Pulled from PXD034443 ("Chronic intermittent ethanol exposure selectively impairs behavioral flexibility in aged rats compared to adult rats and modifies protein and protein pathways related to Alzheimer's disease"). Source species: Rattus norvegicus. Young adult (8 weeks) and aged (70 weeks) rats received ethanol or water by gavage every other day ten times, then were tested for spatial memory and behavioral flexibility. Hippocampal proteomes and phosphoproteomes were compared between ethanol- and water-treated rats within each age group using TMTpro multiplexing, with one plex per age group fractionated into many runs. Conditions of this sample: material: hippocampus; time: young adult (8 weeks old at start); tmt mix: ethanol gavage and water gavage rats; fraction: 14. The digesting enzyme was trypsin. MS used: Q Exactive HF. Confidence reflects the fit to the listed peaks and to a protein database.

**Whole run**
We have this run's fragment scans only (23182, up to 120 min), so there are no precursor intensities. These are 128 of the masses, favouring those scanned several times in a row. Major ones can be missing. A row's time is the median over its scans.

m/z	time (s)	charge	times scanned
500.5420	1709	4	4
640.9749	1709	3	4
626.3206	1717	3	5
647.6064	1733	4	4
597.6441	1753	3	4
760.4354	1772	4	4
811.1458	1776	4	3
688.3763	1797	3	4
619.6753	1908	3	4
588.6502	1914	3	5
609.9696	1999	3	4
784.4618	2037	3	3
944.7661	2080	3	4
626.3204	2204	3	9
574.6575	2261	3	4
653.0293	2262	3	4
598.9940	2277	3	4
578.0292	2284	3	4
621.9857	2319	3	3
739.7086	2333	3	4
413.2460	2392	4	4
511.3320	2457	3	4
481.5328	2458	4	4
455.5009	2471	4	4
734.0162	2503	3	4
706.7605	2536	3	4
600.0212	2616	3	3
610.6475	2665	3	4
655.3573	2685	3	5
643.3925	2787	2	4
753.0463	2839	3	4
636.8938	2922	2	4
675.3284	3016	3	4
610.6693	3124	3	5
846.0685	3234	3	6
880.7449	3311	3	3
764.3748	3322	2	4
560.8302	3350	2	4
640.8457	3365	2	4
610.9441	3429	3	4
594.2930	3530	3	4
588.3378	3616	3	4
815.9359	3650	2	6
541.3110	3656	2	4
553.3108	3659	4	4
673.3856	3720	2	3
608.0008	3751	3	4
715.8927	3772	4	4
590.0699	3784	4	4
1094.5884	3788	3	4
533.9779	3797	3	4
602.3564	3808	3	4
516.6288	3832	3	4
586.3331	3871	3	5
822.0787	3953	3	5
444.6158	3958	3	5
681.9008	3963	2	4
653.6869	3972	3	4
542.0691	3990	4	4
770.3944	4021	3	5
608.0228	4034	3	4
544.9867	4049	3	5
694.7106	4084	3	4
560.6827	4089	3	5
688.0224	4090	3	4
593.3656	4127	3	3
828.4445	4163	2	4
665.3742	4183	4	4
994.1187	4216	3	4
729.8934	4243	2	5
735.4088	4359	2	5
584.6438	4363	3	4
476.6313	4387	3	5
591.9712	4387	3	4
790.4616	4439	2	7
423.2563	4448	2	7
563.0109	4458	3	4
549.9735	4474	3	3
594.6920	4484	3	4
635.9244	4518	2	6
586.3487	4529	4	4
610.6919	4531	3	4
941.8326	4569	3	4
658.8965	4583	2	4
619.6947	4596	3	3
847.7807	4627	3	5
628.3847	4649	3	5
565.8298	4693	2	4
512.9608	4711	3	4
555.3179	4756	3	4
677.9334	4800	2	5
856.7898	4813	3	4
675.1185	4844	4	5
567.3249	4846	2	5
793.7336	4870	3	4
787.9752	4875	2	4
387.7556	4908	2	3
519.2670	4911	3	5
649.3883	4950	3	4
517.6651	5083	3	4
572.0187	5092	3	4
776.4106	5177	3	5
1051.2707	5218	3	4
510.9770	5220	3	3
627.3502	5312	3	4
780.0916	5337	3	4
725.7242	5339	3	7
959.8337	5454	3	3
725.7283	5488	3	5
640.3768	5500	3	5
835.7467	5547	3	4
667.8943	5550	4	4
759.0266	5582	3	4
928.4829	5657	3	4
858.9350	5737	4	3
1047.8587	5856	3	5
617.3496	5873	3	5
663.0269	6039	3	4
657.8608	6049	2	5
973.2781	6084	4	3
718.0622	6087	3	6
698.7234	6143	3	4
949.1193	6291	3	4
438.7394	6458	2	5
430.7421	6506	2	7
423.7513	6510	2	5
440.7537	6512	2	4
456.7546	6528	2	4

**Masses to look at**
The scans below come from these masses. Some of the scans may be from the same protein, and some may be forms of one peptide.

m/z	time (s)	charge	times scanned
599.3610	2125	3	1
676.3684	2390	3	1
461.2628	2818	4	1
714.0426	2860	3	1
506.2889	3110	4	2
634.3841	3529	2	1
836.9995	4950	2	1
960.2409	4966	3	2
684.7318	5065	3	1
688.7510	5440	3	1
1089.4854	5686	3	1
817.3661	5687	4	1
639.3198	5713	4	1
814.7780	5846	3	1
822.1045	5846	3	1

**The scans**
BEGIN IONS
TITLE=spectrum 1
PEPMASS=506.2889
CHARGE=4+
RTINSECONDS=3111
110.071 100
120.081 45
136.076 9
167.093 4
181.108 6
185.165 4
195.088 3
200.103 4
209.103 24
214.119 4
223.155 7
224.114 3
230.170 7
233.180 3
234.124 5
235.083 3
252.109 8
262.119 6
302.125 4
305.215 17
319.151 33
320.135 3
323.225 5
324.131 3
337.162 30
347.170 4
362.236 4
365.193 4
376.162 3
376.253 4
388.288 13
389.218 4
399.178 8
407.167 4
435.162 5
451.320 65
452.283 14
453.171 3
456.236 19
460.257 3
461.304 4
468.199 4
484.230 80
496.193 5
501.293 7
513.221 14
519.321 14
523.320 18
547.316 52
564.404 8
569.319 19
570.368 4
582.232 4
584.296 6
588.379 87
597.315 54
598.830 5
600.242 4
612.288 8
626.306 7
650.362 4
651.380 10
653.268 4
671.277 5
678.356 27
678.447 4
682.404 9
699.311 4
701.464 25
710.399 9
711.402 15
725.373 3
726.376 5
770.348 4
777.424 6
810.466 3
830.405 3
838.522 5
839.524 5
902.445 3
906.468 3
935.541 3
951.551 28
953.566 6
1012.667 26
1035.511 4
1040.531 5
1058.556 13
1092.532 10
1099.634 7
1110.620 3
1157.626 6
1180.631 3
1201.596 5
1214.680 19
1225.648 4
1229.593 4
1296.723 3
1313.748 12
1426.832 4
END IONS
Interpreted peaks: 451.32 = y1 +K[TMTpro], 588.38 = y2 +H, 701.46 = y3 +I, 838.52 = y4 +H, 1099.63 = y6 +FN, 209.10 = b2 +HA, 337.16 = b3 +Q, 484.23 = b4 +F, 597.32 = b5 +L, 710.40 = b6 +L, 570.37 = y2-18, 935.54 = y5-17, 598.83 = y7-17^2, 319.15 = b3-18, 320.14 = b3-17, 584.30 = b10-17^2, 181.11 = a2, 456.24 = a4, 569.32 = a5, 682.40 = a6, 200.10 = internal-AQ, 214.12 = internal-VN, 224.11 = internal-NH-28, 234.12 = internal-NF-28, 252.11 = internal-NH, 262.12 = internal-NF, 347.17 = internal-AQF, 365.19 = internal-NHI, 376.16 = internal-NFN, 389.22 = internal-QFL, 399.18 = internal-FNH, 460.26 = internal-AQFL, 513.22 = internal-NFNH, 110.07 = imm H, 120.08 = imm F, 305.22 = tag ion
Leading candidate: HAQFLLVNFNHIHK[TMTpro]
Est. probability: 99%

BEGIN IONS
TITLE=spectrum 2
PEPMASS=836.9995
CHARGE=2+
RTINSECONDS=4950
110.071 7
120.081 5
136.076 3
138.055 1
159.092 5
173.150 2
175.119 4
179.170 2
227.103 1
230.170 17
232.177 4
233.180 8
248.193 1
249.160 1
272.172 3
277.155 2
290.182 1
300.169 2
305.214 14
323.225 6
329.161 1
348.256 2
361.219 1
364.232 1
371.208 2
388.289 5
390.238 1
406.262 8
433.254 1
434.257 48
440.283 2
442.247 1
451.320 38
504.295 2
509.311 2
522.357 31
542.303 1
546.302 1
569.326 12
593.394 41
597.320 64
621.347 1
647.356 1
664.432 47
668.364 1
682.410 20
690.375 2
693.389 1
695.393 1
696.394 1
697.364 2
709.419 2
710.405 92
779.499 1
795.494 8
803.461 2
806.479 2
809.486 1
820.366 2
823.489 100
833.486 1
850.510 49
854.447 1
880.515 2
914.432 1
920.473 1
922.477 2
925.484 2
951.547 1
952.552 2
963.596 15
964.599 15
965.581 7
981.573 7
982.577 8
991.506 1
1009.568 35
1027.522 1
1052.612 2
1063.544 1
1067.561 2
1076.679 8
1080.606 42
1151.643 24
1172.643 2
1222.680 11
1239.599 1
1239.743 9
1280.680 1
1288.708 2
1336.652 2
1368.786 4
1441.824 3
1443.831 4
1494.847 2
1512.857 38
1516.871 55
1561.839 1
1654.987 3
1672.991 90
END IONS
Interpreted peaks: 451.32 = y1 +K[TMTpro], 522.36 = y2 +A, 593.39 = y3 +A, 664.43 = y4 +A, 850.51 = y5 +W, 963.60 = y6 +L, 1076.68 = y7 +I, 1239.74 = y8 +Y, 434.26 = b1 +[TMTpro]-E, 597.32 = b2 +Y, 710.41 = b3 +I, 823.49 = b4 +L, 1009.57 = b5 +W, 1080.61 = b6 +A, 1151.64 = b7 +A, 1222.68 = b8 +A, 833.49 = y5-17, 406.26 = a1, 569.33 = a2, 682.41 = a3, 795.49 = a4, 981.57 = a5, 1052.61 = a6, 1672.99 = parent, 249.16 = internal-YI-28, 277.16 = internal-YI, 300.17 = internal-LW, 329.16 = internal-WAA, 371.21 = internal-LWA, 390.24 = internal-YIL, 442.25 = internal-LWAA, 136.08 = imm Y, 159.09 = imm W, 305.21 = tag ion, 964.60 = y6 isotope, 982.58 = a5 isotope
Leading candidate: [TMTpro]-EYILWAAAK[TMTpro]
Est. probability: 99%

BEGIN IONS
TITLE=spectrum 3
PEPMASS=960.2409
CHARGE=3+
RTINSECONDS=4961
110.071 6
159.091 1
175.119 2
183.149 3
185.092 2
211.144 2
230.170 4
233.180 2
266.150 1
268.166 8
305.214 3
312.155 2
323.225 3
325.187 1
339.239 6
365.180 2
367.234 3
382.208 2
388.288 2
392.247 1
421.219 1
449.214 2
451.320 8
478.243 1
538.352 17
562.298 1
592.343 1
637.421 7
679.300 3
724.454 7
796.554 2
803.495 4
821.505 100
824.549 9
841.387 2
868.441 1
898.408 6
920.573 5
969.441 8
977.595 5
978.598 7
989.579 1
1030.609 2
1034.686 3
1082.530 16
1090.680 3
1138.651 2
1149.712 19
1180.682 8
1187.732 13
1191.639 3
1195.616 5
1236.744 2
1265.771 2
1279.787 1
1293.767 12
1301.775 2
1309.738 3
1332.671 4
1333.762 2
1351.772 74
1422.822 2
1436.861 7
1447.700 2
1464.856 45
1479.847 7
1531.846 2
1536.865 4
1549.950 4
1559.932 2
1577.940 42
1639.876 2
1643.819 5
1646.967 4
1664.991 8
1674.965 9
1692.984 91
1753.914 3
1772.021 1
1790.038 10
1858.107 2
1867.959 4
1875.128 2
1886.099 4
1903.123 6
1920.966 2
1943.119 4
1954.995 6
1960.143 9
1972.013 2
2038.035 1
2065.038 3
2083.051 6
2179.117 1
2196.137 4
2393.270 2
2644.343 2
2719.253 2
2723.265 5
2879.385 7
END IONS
Interpreted peaks: 451.32 = y1 +K[TMTpro], 538.35 = y2 +S, 637.42 = y3 +V, 724.45 = y4 +S, 821.51 = y5 +P, 920.57 = y6 +V, 977.60 = y7 +G, 1090.68 = y8 +L, 1187.73 = y9 +P, 1301.78 = y10 +N, 392.25 = b1 +[TMTpro]-S, 824.55 = b2 +K[TMTpro], 1034.69 = b4 +PL, 1149.71 = b5 +D, 1236.74 = b6 +S, 1351.77 = b7 +D, 1464.86 = b8 +I, 1577.94 = b9 +L, 803.50 = y5-18, 1333.76 = b7-18, 1559.93 = b9-18, 1674.97 = b10-17, 1772.02 = b11-17, 796.55 = a2, 1436.86 = a8, 1549.95 = a9, 183.15 = internal-PL-28, 185.09 = internal-PS, 211.14 = internal-PL, 268.17 = internal-PLG, 325.19 = internal-LNP, 367.23 = internal-PLGV, 382.21 = internal-NPLG, 305.21 = tag ion
Leading candidate: [TMTpro]-SK[TMTpro]PLDSDILNPLGVPSVSK[TMTpro]
Est. probability: 99%

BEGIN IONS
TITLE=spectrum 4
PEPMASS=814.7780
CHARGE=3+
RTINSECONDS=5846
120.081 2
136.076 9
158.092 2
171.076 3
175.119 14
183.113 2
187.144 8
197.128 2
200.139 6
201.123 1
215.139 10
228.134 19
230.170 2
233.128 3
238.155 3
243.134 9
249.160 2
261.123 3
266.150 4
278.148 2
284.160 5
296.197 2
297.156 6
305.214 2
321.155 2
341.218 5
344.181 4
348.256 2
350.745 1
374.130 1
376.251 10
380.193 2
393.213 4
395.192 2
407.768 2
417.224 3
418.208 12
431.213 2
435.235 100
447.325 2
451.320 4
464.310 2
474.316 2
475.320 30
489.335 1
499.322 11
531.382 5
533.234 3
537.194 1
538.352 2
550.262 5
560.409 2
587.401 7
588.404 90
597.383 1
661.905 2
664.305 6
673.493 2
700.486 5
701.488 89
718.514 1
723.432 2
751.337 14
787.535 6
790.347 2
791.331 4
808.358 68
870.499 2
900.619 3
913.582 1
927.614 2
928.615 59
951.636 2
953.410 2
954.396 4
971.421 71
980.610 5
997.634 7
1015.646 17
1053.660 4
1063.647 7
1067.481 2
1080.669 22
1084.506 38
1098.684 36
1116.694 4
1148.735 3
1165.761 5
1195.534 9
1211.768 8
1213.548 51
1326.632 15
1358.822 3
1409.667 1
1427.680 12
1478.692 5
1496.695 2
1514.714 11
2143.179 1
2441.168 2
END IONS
Interpreted peaks: 175.12 = y1 +R, 435.24 = y3 +PY, 550.26 = y4 +D, 664.31 = y5 +N, 751.34 = y6 +S, 808.36 = y7 +G, 971.42 = y8 +Y, 1084.51 = y9 +L, 1213.55 = y10 +E, 1326.63 = y11 +I, 1427.68 = y12 +T, 1514.71 = y13 +S, 376.25 = b1 +[TMTpro]-A, 475.32 = b2 +V, 588.40 = b3 +L, 701.49 = b4 +L, 928.62 = b6 +NL, 1015.65 = b7 +S, 1116.69 = b8 +T, 1358.82 = b10 +IE, 158.09 = y1-17, 321.16 = y2-17, 417.22 = y3-18, 418.21 = y3-17, 533.23 = y4-17, 790.35 = y7-18, 791.33 = y7-17, 953.41 = y8-18, 954.40 = y8-17, 1067.48 = y9-17, 1195.53 = y10-18, 1409.67 = y12-18, 1496.70 = y13-18, 997.63 = b7-18, 1098.68 = b8-18, 1211.77 = b9-18, 348.26 = a1, 447.33 = a2, 560.41 = a3, 673.49 = a4, 900.62 = a6, 183.11 = internal-LS-18, 187.14 = internal-TI-28, 197.13 = internal-TI-18, 200.14 = internal-LN-28, 201.12 = internal-LS, 215.14 = internal-TI, 228.13 = internal-LN, 233.13 = internal-PY-28, 243.13 = internal-IE, 261.12 = internal-PY, 341.22 = internal-LLN, 344.18 = internal-TIE, 374.13 = internal-GSND, 431.21 = internal-STIE, 136.08 = imm Y, 305.21 = tag ion
Leading candidate: [TMTpro]-AVLLNLSTIELYGSNDPYR
Est. probability: 99%

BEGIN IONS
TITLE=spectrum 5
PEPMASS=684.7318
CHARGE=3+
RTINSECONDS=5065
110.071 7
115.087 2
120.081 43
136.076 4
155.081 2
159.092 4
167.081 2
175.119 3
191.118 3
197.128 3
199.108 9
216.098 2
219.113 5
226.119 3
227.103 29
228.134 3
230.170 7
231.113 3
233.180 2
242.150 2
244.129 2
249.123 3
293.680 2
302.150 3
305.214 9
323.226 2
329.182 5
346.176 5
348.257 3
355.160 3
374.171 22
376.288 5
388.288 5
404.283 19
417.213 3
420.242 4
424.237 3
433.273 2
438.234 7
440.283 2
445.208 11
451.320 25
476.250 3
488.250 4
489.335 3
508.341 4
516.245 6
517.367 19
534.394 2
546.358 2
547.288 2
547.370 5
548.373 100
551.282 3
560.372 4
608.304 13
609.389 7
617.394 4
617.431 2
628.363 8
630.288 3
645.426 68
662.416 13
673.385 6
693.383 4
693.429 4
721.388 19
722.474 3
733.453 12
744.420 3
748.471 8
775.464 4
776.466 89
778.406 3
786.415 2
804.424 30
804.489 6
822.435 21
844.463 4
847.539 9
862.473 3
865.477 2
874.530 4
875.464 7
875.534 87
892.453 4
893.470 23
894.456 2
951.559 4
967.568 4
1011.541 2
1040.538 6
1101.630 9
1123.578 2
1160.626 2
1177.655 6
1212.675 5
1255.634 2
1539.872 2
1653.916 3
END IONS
Interpreted peaks: 451.32 = y1 +K[TMTpro], 548.37 = y2 +P, 662.42 = y3 +N, 733.45 = y4 +A, 804.49 = y5 +A, 951.56 = y6 +F, 1177.66 = y8 +PE, 404.28 = b1 +[TMTpro]-V, 517.37 = b2 +I, 645.43 = b3 +Q, 776.47 = b4 +M, 875.53 = b5 +V, 1101.63 = b7 +PE, 1160.63 = y8-17, 376.29 = a1, 617.43 = a3, 748.47 = a4, 847.54 = a5, 191.12 = internal-FA-28, 197.13 = internal-VP, 199.11 = internal-PE-28, 219.11 = internal-FA, 227.10 = internal-PE, 242.15 = internal-IQ, 374.17 = internal-PEF, 445.21 = internal-PEFA, 516.25 = internal-PEFAA, 630.29 = internal-PEFAAN, 120.08 = imm F, 305.21 = tag ion
Leading candidate: [TMTpro]-VIQMVPEFAANPK[TMTpro]
Est. probability: 99%

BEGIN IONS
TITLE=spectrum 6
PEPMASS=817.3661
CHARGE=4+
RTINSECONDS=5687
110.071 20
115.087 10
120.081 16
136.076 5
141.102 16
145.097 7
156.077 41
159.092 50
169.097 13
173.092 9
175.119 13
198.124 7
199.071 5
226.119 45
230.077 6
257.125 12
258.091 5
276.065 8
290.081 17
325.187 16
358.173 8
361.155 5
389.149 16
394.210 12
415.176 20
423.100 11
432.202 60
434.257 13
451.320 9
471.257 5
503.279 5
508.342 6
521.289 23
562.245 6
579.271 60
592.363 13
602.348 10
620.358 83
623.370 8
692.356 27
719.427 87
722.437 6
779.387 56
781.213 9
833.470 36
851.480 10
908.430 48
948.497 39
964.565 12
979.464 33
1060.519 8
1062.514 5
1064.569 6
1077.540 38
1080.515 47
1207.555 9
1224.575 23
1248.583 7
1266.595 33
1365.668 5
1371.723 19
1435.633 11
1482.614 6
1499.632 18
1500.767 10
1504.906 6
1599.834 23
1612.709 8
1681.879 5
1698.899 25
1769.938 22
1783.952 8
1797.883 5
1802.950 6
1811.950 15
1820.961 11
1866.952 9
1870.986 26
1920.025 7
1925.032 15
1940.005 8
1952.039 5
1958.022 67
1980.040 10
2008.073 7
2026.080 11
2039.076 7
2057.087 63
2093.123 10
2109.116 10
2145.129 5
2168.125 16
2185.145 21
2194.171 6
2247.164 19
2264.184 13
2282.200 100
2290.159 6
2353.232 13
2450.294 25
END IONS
Interpreted peaks: 175.12 = y1 +R, 432.20 = y3 +PC[Carbamidomethyl], 579.27 = y4 +F, 692.36 = y5 +L, 779.39 = y6 +S, 908.43 = y7 +E, 979.46 = y8 +A, 1080.52 = y9 +T, 1266.60 = y10 +W, 1365.67 = y11 +V, 434.26 = b1 +[TMTpro]-E, 521.29 = b2 +S, 620.36 = b3 +V, 719.43 = b4 +V, 833.47 = b5 +N, 948.50 = b6 +D, 1077.54 = b7 +E, 1224.58 = b8 +M[Oxidation], 1499.63 = b10 +C[Carbamidomethyl]D, 1612.71 = b11 +I, 415.18 = y3-17, 562.25 = y4-17, 1062.51 = y9-18, 1248.58 = y10-18, 503.28 = b2-18, 602.35 = b3-18, 1060.52 = b7-17, 1207.56 = b8-17, 1435.63 = b10-64, 1482.61 = b10-17, 592.36 = a3, 145.10 = internal-TA-28, 173.09 = internal-TA, 230.08 = internal-ND, 258.09 = internal-PC[Carbamidomethyl], 276.07 = internal-C[Carbamidomethyl]D, 290.08 = internal-C[Carbamidomethyl]E, 389.15 = internal-C[Carbamidomethyl]DI, 423.10 = internal-M[Oxidation]C[Carbamidomethyl]D, 120.08 = imm F, 159.09 = imm W
Leading candidate: [TMTpro]-ESVVNDEM[Oxidation]C[Carbamidomethyl]DIC[Carbamidomethyl]EVWTAESLFPC[Carbamidomethyl]R
Est. probability: 99%

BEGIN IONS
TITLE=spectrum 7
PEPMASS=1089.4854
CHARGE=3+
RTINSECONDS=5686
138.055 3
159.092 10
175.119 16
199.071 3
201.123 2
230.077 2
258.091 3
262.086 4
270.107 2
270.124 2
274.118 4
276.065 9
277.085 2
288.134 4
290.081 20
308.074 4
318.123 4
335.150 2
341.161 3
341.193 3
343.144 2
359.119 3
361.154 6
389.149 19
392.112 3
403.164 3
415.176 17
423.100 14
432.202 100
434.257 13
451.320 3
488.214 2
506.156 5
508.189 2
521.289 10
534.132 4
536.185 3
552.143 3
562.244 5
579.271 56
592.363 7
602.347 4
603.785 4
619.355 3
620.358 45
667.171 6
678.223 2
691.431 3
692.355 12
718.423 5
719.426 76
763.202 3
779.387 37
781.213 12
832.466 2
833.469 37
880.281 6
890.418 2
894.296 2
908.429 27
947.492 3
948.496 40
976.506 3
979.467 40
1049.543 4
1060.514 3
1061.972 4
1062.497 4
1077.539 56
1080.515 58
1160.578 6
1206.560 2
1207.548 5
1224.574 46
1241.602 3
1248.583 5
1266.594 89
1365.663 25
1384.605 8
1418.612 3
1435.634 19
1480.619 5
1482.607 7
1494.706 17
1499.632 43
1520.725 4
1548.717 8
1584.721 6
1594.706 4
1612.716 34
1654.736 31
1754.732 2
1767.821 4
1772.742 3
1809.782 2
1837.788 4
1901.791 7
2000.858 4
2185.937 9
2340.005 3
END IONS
Same neutral mass as scan 6, in a different charge state and at about the same time. Recurring here: scan 6's y4, y5, y6, y7, y8, y9, y10 and y11.
Interpreted peaks: 175.12 = y1 +R, 335.15 = y2 +C[Carbamidomethyl], 432.20 = y3 +P, 579.27 = y4 +F, 692.36 = y5 +L, 779.39 = y6 +S, 908.43 = y7 +E, 979.47 = y8 +A, 1080.52 = y9 +T, 1266.59 = y10 +W, 1365.66 = y11 +V, 1494.71 = y12 +E, 1654.74 = y13 +C[Carbamidomethyl], 1767.82 = y14 +I, 434.26 = b1 +[TMTpro]-E, 521.29 = b2 +S, 620.36 = b3 +V, 719.43 = b4 +V, 833.47 = b5 +N, 948.50 = b6 +D, 1077.54 = b7 +E, 1224.57 = b8 +M[Oxidation], 1384.61 = b9 +C[Carbamidomethyl], 1499.63 = b10 +D, 1612.72 = b11 +I, 1772.74 = b12 +C[Carbamidomethyl], 1901.79 = b13 +E, 2000.86 = b14 +V, 318.12 = y2-17, 415.18 = y3-17, 562.24 = y4-17, 890.42 = y7-18, 1062.50 = y9-18, 1248.58 = y10-18, 602.35 = b3-18, 1060.51 = b7-17, 1160.58 = b8-64, 1206.56 = b8-18, 1207.55 = b8-17, 1435.63 = b10-64, 1482.61 = b10-17, 1548.72 = b11-64, 1594.71 = b11-18, 1754.73 = b12-18, 1837.79 = b13-64, 592.36 = a3, 691.43 = a4, 1049.54 = a7, 1584.72 = a11, 201.12 = internal-SL, 230.08 = internal-ND, 258.09 = internal-PC[Carbamidomethyl], 262.09 = internal-C[Carbamidomethyl]E-28, 270.12 = internal-WT-18, 276.07 = internal-C[Carbamidomethyl]D, 277.09 = internal-EM[Oxidation], 288.13 = internal-WT, 290.08 = internal-C[Carbamidomethyl]E, 308.07 = internal-M[Oxidation]C[Carbamidomethyl], 359.12 = internal-NDE, 389.15 = internal-C[Carbamidomethyl]DI, 392.11 = internal-DEM[Oxidation], 403.16 = internal-IC[Carbamidomethyl]E, 423.10 = internal-M[Oxidation]C[Carbamidomethyl]D, 488.21 = internal-WTAE, 506.16 = internal-NDEM[Oxidation], 536.19 = internal-M[Oxidation]C[Carbamidomethyl]DI, 552.14 = internal-DEM[Oxidation]C[Carbamidomethyl], 159.09 = imm W
Leading candidate: [TMTpro]-ESVVNDEM[Oxidation]C[Carbamidomethyl]DIC[Carbamidomethyl]EVWTAESLFPC[Carbamidomethyl]R
Est. probability: 99%

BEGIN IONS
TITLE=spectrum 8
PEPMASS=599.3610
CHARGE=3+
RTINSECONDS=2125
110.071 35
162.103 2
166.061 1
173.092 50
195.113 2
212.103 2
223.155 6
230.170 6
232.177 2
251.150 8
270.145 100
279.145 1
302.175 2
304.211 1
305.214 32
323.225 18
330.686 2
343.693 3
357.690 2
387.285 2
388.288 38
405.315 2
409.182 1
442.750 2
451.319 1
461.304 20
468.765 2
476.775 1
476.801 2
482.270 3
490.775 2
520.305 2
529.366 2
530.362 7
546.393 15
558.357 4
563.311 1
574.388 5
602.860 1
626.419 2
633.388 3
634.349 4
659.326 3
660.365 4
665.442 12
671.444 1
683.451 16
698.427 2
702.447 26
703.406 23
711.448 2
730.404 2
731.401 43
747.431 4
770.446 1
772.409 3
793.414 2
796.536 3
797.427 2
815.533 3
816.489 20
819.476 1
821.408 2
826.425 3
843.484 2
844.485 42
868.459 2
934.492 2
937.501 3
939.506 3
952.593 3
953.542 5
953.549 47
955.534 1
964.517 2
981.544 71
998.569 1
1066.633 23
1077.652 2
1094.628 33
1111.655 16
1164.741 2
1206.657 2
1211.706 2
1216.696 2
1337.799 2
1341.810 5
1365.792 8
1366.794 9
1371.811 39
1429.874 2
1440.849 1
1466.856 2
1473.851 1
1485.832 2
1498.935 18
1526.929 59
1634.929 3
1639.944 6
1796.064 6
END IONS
Interpreted peaks: 173.09 = y2 +PG, 270.15 = y3 +P, 702.45 = y4 +K[TMTpro], 815.53 = y5 +L, 952.59 = y6 +H, 476.80 = y6^2, 660.37 = b4, 731.40 = b5 +A, 844.49 = b6 +I, 981.54 = b7 +H, 1094.63 = b8 +L, 1526.93 = b9 +K[TMTpro], 964.52 = b7-17, 482.27 = b7-18^2, 703.41 = a5, 816.49 = a6, 953.55 = a7, 1066.63 = a8, 1498.94 = a9, 1796.06 = parent, 195.11 = internal-PP, 223.16 = internal-IH-28, 251.15 = internal-IH, 530.36 = internal-K[TMTpro]P, 546.39 = internal-LK[TMTpro], 683.45 = internal-HLK[TMTpro], 796.54 = internal-IHLK[TMTpro], 110.07 = imm H, 305.21 = tag ion
Leading candidate: [TMTpro]-PNSGAIHLK[TMTpro]PPG
Est. probability: 99%

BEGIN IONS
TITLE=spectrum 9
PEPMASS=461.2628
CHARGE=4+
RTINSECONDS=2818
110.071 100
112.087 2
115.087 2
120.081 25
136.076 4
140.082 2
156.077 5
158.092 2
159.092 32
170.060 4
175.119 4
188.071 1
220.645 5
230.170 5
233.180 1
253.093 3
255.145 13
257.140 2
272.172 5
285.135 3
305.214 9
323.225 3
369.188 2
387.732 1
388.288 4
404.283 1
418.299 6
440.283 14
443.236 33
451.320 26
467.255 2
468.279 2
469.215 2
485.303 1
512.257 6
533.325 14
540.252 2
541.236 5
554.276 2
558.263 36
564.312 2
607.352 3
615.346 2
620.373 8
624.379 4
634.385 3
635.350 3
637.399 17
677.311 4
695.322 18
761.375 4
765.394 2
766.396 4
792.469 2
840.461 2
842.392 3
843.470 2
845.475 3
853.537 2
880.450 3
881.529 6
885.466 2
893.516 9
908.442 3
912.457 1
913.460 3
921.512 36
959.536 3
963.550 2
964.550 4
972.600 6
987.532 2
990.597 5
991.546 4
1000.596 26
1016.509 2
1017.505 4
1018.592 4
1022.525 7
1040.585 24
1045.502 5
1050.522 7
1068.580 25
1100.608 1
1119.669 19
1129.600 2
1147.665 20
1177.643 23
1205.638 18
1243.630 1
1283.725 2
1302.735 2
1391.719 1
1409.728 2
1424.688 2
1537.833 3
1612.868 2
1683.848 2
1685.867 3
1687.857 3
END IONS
Interpreted peaks: 451.32 = y1 +K[TMTpro], 637.40 = y2 +W, 387.73 = y3^2 +H, 468.28 = b1 +[TMTpro]-Y, 624.38 = b2 +R, 792.47 = b4 +PA, 921.51 = b5 +E, 1068.58 = b6 +F, 1205.64 = b7 +H, 1391.72 = b8 +W, 620.37 = y2-17, 607.35 = b2-17, 440.28 = a1, 893.52 = a5, 1040.59 = a6, 1177.64 = a7, 257.14 = internal-FH-28, 285.14 = internal-FH, 110.07 = imm H, 112.09 = imm R-17, 120.08 = imm F, 136.08 = imm Y, 159.09 = imm W, 305.21 = tag ion
Leading candidate: [TMTpro]-YRPAEFHWK[TMTpro]
Est. probability: 99%

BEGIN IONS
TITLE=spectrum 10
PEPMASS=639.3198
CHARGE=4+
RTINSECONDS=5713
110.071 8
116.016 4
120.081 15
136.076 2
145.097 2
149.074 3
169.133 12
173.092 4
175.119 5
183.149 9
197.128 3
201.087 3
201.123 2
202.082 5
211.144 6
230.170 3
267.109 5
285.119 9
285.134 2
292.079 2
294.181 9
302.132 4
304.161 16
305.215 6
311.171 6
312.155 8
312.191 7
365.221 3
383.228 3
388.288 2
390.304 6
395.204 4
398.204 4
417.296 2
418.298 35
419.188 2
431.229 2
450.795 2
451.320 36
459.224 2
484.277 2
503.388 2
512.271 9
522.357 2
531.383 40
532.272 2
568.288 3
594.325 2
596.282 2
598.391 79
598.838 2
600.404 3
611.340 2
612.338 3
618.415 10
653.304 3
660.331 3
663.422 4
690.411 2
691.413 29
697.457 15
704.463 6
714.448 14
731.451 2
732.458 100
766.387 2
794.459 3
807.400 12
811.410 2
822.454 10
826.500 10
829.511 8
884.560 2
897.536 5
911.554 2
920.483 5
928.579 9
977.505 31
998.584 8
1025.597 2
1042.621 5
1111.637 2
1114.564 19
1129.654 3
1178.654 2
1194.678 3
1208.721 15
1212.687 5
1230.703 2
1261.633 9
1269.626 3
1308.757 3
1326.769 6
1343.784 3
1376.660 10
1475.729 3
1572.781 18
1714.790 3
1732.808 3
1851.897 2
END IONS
Interpreted peaks: 175.12 = y1 +R, 304.16 = y2 +E, 419.19 = y3 +D, 532.27 = y4 +L, 660.33 = y5 +Q, 807.40 = y6 +F, 920.48 = y7 +I, 977.51 = y8 +G, 1114.56 = y9 +H, 1261.63 = y10 +F, 1376.66 = y11 +D, 1475.73 = y12 +V, 1572.78 = y13 +P, 1732.81 = y14 +C[Carbamidomethyl], 418.30 = b1 +[TMTpro]-L, 531.38 = b2 +L, 691.41 = b3 +C[Carbamidomethyl], 822.45 = b4 +M, 1714.79 = y14-18, 390.30 = a1, 503.39 = a2, 663.42 = a3, 794.46 = a4, 312.16 = internal-PVD, 459.22 = internal-PVDF, 596.28 = internal-PVDFH, 653.30 = internal-PVDFHG, 110.07 = imm H, 120.08 = imm F, 305.22 = tag ion
Leading candidate: [TMTpro]-LLC[Carbamidomethyl]MC[Carbamidomethyl]PVDFHGIFQLDER
Est. probability: 99%

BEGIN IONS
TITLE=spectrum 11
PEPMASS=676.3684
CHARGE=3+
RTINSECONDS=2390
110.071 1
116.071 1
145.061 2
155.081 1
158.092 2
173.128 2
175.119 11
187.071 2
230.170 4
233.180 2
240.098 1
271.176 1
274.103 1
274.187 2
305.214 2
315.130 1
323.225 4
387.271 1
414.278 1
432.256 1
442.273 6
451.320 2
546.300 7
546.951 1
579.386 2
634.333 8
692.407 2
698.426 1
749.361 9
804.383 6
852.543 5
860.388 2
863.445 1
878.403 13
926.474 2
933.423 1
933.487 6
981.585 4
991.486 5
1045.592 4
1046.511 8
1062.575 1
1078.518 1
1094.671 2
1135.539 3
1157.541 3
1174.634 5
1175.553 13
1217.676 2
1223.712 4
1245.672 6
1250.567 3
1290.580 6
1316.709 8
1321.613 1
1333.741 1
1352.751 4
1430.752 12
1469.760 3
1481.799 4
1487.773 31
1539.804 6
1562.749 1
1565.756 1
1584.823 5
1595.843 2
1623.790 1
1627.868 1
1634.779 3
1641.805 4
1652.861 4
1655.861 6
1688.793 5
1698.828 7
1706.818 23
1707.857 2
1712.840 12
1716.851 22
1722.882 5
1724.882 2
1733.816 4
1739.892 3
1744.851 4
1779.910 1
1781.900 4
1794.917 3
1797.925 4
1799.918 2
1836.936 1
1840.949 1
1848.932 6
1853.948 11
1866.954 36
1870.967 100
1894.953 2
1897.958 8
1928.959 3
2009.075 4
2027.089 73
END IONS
Interpreted peaks: 175.12 = y1 +R, 432.26 = y4 +GSL, 546.30 = y5 +N, 804.38 = y7 +EE, 933.42 = y8 +E, 1046.51 = y9 +L, 1175.55 = y10 +E, 1290.58 = y11 +D, 852.54 = b2 +[TMTpro]-K[TMTpro]D, 981.59 = b3 +E, 1094.67 = b4 +L, 1223.71 = b5 +E, 1352.75 = b6 +E, 1481.80 = b7 +E, 1595.84 = b8 +N, 1652.86 = b9 +G, 1739.89 = b10 +S, 158.09 = y1-17, 271.18 = y2-17, 1157.54 = y10-18, 1722.88 = b10-17, 2027.09 = parent, 305.21 = tag ion
Leading candidate: [TMTpro]-K[TMTpro]DELEEENGSLR
Est. probability: 90%

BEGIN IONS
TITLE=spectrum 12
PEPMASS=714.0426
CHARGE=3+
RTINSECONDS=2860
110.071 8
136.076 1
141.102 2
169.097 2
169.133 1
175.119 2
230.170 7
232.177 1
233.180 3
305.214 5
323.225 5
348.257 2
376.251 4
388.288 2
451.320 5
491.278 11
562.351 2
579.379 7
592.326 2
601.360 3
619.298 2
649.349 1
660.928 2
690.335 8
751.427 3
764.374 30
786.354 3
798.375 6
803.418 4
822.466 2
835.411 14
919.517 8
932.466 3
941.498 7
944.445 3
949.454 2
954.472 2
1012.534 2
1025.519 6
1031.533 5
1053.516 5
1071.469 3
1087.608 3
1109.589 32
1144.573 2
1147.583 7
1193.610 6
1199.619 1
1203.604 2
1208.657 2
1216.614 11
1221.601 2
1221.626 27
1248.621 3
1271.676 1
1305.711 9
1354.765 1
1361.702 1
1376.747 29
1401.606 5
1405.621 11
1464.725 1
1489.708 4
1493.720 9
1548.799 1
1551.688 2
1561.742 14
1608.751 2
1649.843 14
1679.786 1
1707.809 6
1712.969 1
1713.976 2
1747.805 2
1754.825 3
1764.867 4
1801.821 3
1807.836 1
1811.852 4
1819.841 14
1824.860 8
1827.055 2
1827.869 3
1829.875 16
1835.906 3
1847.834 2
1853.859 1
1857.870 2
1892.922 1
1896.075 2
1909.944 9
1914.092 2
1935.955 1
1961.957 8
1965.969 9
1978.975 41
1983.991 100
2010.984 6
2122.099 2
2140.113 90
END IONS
Interpreted peaks: none
Leading candidate: no peptide assigned

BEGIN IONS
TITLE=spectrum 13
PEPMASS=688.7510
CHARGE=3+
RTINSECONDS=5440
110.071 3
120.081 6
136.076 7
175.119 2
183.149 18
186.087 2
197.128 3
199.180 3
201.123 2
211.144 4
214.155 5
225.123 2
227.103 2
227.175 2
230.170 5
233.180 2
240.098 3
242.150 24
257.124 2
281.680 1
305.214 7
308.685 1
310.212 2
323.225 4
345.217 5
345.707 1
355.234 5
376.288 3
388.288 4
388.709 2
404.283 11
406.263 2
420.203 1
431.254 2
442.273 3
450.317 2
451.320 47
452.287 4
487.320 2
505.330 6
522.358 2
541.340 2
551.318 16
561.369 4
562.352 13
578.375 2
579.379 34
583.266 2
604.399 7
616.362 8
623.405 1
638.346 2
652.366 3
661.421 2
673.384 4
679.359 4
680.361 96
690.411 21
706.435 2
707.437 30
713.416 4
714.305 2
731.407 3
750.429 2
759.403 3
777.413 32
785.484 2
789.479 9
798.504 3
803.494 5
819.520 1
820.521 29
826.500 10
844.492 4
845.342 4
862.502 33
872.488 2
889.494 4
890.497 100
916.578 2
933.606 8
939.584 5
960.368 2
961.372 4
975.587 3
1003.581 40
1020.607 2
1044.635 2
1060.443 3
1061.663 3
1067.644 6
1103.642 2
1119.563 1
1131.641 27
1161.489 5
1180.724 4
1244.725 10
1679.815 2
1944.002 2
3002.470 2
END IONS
Interpreted peaks: 451.32 = y1 +K[TMTpro], 579.38 = y2 +Q, 707.44 = y3 +Q, 820.52 = y4 +L, 933.61 = y5 +I, 1061.66 = y6 +Q, 404.28 = b1 +[TMTpro]-V, 551.32 = b2 +M[Oxidation], 680.36 = b3 +E, 777.41 = b4 +P, 890.50 = b5 +I, 1003.58 = b6 +L, 1131.64 = b7 +Q, 1244.73 = b8 +I, 561.37 = y2-18, 562.35 = y2-17, 281.68 = y2-17^2, 690.41 = y3-17, 345.71 = y3-17^2, 803.49 = y4-17, 916.58 = y5-17, 1044.64 = y6-17, 487.32 = b2-64, 616.36 = b3-64, 713.42 = b4-64, 759.40 = b4-18, 826.50 = b5-64, 872.49 = b5-18, 939.58 = b6-64, 1067.64 = b7-64, 1180.72 = b8-64, 376.29 = a1, 652.37 = a3, 862.50 = a5, 975.59 = a6, 1103.64 = a7, 183.15 = internal-PI-28, 199.18 = internal-IL-28, 211.14 = internal-PI, 214.16 = internal-LQ-28, 227.10 = internal-EP, 227.18 = internal-IL, 242.15 = internal-LQ, 257.12 = internal-QQ, 355.23 = internal-ILQ, 452.29 = internal-PILQ, 305.21 = tag ion
Leading candidate: [TMTpro]-VM[Oxidation]EPILQILQQK[TMTpro]
Est. probability: 99%
Likely also present: [TMTpro]-TVVGQITVDMMYGGMR, charge 3, m/z 688.02; its peaks: 175.12 = y1, 420.20 = y4, 505.33 = b2, 583.27 = y5, 604.40 = b3, 661.42 = b4, 714.31 = y6, 789.48 = b5, 845.34 = y7, 960.37 = y8

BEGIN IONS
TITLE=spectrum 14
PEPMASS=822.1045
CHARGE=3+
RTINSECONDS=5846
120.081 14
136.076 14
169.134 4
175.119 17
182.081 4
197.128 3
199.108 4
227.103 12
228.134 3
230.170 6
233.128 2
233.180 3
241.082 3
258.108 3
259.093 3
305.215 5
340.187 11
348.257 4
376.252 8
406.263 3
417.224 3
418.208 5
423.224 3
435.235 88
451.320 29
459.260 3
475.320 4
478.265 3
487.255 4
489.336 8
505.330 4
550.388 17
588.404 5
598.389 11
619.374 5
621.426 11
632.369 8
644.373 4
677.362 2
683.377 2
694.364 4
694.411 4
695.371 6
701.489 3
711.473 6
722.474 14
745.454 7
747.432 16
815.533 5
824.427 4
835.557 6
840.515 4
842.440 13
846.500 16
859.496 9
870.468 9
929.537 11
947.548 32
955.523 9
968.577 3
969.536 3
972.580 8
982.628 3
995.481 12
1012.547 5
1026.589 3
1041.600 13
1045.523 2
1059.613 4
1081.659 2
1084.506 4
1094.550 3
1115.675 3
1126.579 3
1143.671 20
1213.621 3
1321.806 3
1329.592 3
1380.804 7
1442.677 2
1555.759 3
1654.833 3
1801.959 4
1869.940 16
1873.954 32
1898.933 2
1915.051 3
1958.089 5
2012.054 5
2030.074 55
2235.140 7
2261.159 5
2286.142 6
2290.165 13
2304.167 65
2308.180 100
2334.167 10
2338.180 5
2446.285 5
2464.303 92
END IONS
Against scan 4, this peptide measures about 21.98 Da heavier. The peaks in common include scan 4's b1, b2, b3, b4, y1, y3 and y9. Shifted by that mass: scan 4's b10 to 1380.80.
Interpreted peaks: 175.12 = y1 +R, 435.24 = y3 +PY, 1084.51 = y9, 376.25 = b1 +[TMTpro]-A, 475.32 = b2 +V, 588.40 = b3 +L, 701.49 = b4 +L, 815.53 = b5 +N, 1380.80 = b10, 1915.05 = b15, 2030.07 = b16 +D, 417.22 = y3-18, 418.21 = y3-17, 2012.05 = b16-18, 348.26 = a1, 2464.30 = parent, 136.08 = imm Y, 305.22 = tag ion
Leading candidate: [TMTpro]-AVLLNLSTIELYGSNDPYR, carrying a sodium ion in place of a proton (+21.982 Da) at an undetermined site
Est. probability: 90%

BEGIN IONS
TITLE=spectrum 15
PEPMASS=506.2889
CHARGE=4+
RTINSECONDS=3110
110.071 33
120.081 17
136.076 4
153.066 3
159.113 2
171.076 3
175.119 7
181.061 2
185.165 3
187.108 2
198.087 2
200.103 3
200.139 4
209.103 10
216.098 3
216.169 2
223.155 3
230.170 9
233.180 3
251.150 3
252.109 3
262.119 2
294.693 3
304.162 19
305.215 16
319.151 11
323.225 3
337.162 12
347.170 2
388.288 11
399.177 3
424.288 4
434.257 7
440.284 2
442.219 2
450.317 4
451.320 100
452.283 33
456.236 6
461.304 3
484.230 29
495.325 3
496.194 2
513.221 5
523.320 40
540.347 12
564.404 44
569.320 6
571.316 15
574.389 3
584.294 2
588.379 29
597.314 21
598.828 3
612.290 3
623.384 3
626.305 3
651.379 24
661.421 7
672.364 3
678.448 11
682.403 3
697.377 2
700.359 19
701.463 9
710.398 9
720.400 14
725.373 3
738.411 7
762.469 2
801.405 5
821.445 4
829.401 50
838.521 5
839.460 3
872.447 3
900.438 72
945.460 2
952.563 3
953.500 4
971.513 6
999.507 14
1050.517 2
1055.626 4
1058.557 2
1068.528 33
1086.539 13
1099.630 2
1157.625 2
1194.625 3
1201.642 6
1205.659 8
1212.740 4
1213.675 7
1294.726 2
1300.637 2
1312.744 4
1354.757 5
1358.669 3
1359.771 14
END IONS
Same precursor as scan 1 and at about the same time. The peaks in common include that scan's b4, b5, b6, y1, y2, y3, y4 and y6.
Interpreted peaks: 451.32 = y1 +K[TMTpro], 588.38 = y2 +H, 294.69 = y2^2, 701.46 = y3 +I, 838.52 = y4 +H, 952.56 = y5 +N, 1099.63 = y6 +F, 1213.68 = y7 +N, 1312.74 = y8 +V, 209.10 = b2 +HA, 337.16 = b3 +Q, 484.23 = b4 +F, 597.31 = b5 +L, 710.40 = b6 +L, 598.83 = y7-17^2, 319.15 = b3-18, 456.24 = a4, 569.32 = a5, 682.40 = a6, 347.17 = internal-AQF, 399.18 = internal-FNH, 440.28 = internal-LLVN, 513.22 = internal-NFNH, 110.07 = imm H, 120.08 = imm F, 305.22 = tag ion
Leading candidate: HAQFLLVNFNHIHK[TMTpro]
Est. probability: 99%

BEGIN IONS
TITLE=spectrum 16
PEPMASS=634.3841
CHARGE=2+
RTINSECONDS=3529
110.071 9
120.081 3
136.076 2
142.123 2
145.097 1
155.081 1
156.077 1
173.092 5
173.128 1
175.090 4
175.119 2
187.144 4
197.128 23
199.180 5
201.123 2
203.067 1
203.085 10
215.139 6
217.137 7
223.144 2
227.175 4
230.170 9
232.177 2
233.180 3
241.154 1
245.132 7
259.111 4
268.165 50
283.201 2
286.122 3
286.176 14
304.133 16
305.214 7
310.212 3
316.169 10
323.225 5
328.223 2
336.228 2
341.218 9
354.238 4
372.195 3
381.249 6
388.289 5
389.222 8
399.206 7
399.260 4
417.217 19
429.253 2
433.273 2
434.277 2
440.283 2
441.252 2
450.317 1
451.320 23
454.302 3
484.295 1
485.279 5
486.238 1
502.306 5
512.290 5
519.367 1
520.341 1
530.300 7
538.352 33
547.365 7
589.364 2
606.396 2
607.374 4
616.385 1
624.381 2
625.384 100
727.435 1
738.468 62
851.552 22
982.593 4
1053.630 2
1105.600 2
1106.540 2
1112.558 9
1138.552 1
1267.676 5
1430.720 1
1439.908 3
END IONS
Interpreted peaks: 451.32 = y1 +K[TMTpro], 538.35 = y2 +S, 625.38 = y3 +S, 738.47 = y4 +I, 851.55 = y5 +L, 982.59 = y6 +M, 1053.63 = y7 +A, 215.14 = b2 +LT, 286.18 = b3 +A, 417.22 = b4 +M, 530.30 = b5 +L, 520.34 = y2-18, 607.37 = y3-18, 197.13 = b2-18, 268.17 = b3-18, 399.21 = b4-18, 512.29 = b5-18, 187.14 = a2, 389.22 = a4, 502.31 = a5, 145.10 = internal-TA-28, 155.08 = internal-TA-18, 173.09 = internal-TA, 173.13 = internal-IS-28, 175.09 = internal-AM-28, 199.18 = internal-LI-28, 201.12 = internal-IS, 203.09 = internal-AM, 217.14 = internal-ML-28, 227.18 = internal-LI, 245.13 = internal-ML, 286.12 = internal-TAM-18, 304.13 = internal-TAM, 316.17 = internal-AML, 429.25 = internal-AMLI, 305.21 = tag ion
Leading candidate: LTAMLISSK[TMTpro]
Est. probability: 99%

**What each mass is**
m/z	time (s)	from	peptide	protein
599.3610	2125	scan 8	[TMTpro]-PNSGAIHLK[TMTpro]PPG	Phf24
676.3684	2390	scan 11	[TMTpro]-K[TMTpro]DELEEENGSLR	Tnfrsf17
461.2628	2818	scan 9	[TMTpro]-YRPAEFHWK[TMTpro]	Clstn1
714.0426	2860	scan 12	unlabelled	-
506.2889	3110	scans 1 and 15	HAQFLLVNFNHIHK[TMTpro]	Pi4ka
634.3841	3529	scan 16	LTAMLISSK[TMTpro]	Pi4ka
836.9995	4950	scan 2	[TMTpro]-EYILWAAAK[TMTpro]	Pi4ka
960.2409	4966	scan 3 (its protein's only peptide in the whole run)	[TMTpro]-SK[TMTpro]PLDSDILNPLGVPSVSK[TMTpro]	Camlg (rests on one peptide)
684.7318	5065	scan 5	[TMTpro]-VIQMVPEFAANPK[TMTpro]	Tnfrsf17
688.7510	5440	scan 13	[TMTpro]-VM[Oxidation]EPILQILQQK[TMTpro]	Pi4ka
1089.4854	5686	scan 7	[TMTpro]-ESVVNDEM[Oxidation]C[Carbamidomethyl]DIC[Carbamidomethyl]EVWTAESLFPC[Carbamidomethyl]R	Phf24
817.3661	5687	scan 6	[TMTpro]-ESVVNDEM[Oxidation]C[Carbamidomethyl]DIC[Carbamidomethyl]EVWTAESLFPC[Carbamidomethyl]R	Phf24
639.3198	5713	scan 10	[TMTpro]-LLC[Carbamidomethyl]MC[Carbamidomethyl]PVDFHGIFQLDER	Pi4ka
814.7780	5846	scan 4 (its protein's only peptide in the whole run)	[TMTpro]-AVLLNLSTIELYGSNDPYR	Stxbp5 (rests on one peptide)
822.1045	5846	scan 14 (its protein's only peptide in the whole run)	[TMTpro]-AVLLNLSTIELYGSNDPYR with a sodium ion in place of a proton (+21.982 Da) (unlocalised)	Stxbp5 (rests on one peptide)

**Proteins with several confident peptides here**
- Scans 1, 2, 10, 13, 15 and 16: 5 peptides of Phosphatidylinositol 4-kinase alpha (Pi4ka, O08662). These scans cover residues 50-67, 627-638, 961-974, 1190-1198 and 1665-1673 of its 2096 residues.
- Scans 5 and 11: 2 peptides of Sorting nexin 29 (Tnfrsf17, D3ZKQ8). These scans cover residues 646-657 and 915-927 of its 981 residues.
- Scans 6, 7 and 8: 2 peptides of PHD finger protein 24 (Phf24, A0A8I6GMB9). These scans cover residues 125-148 and 389-400 of its 400 residues.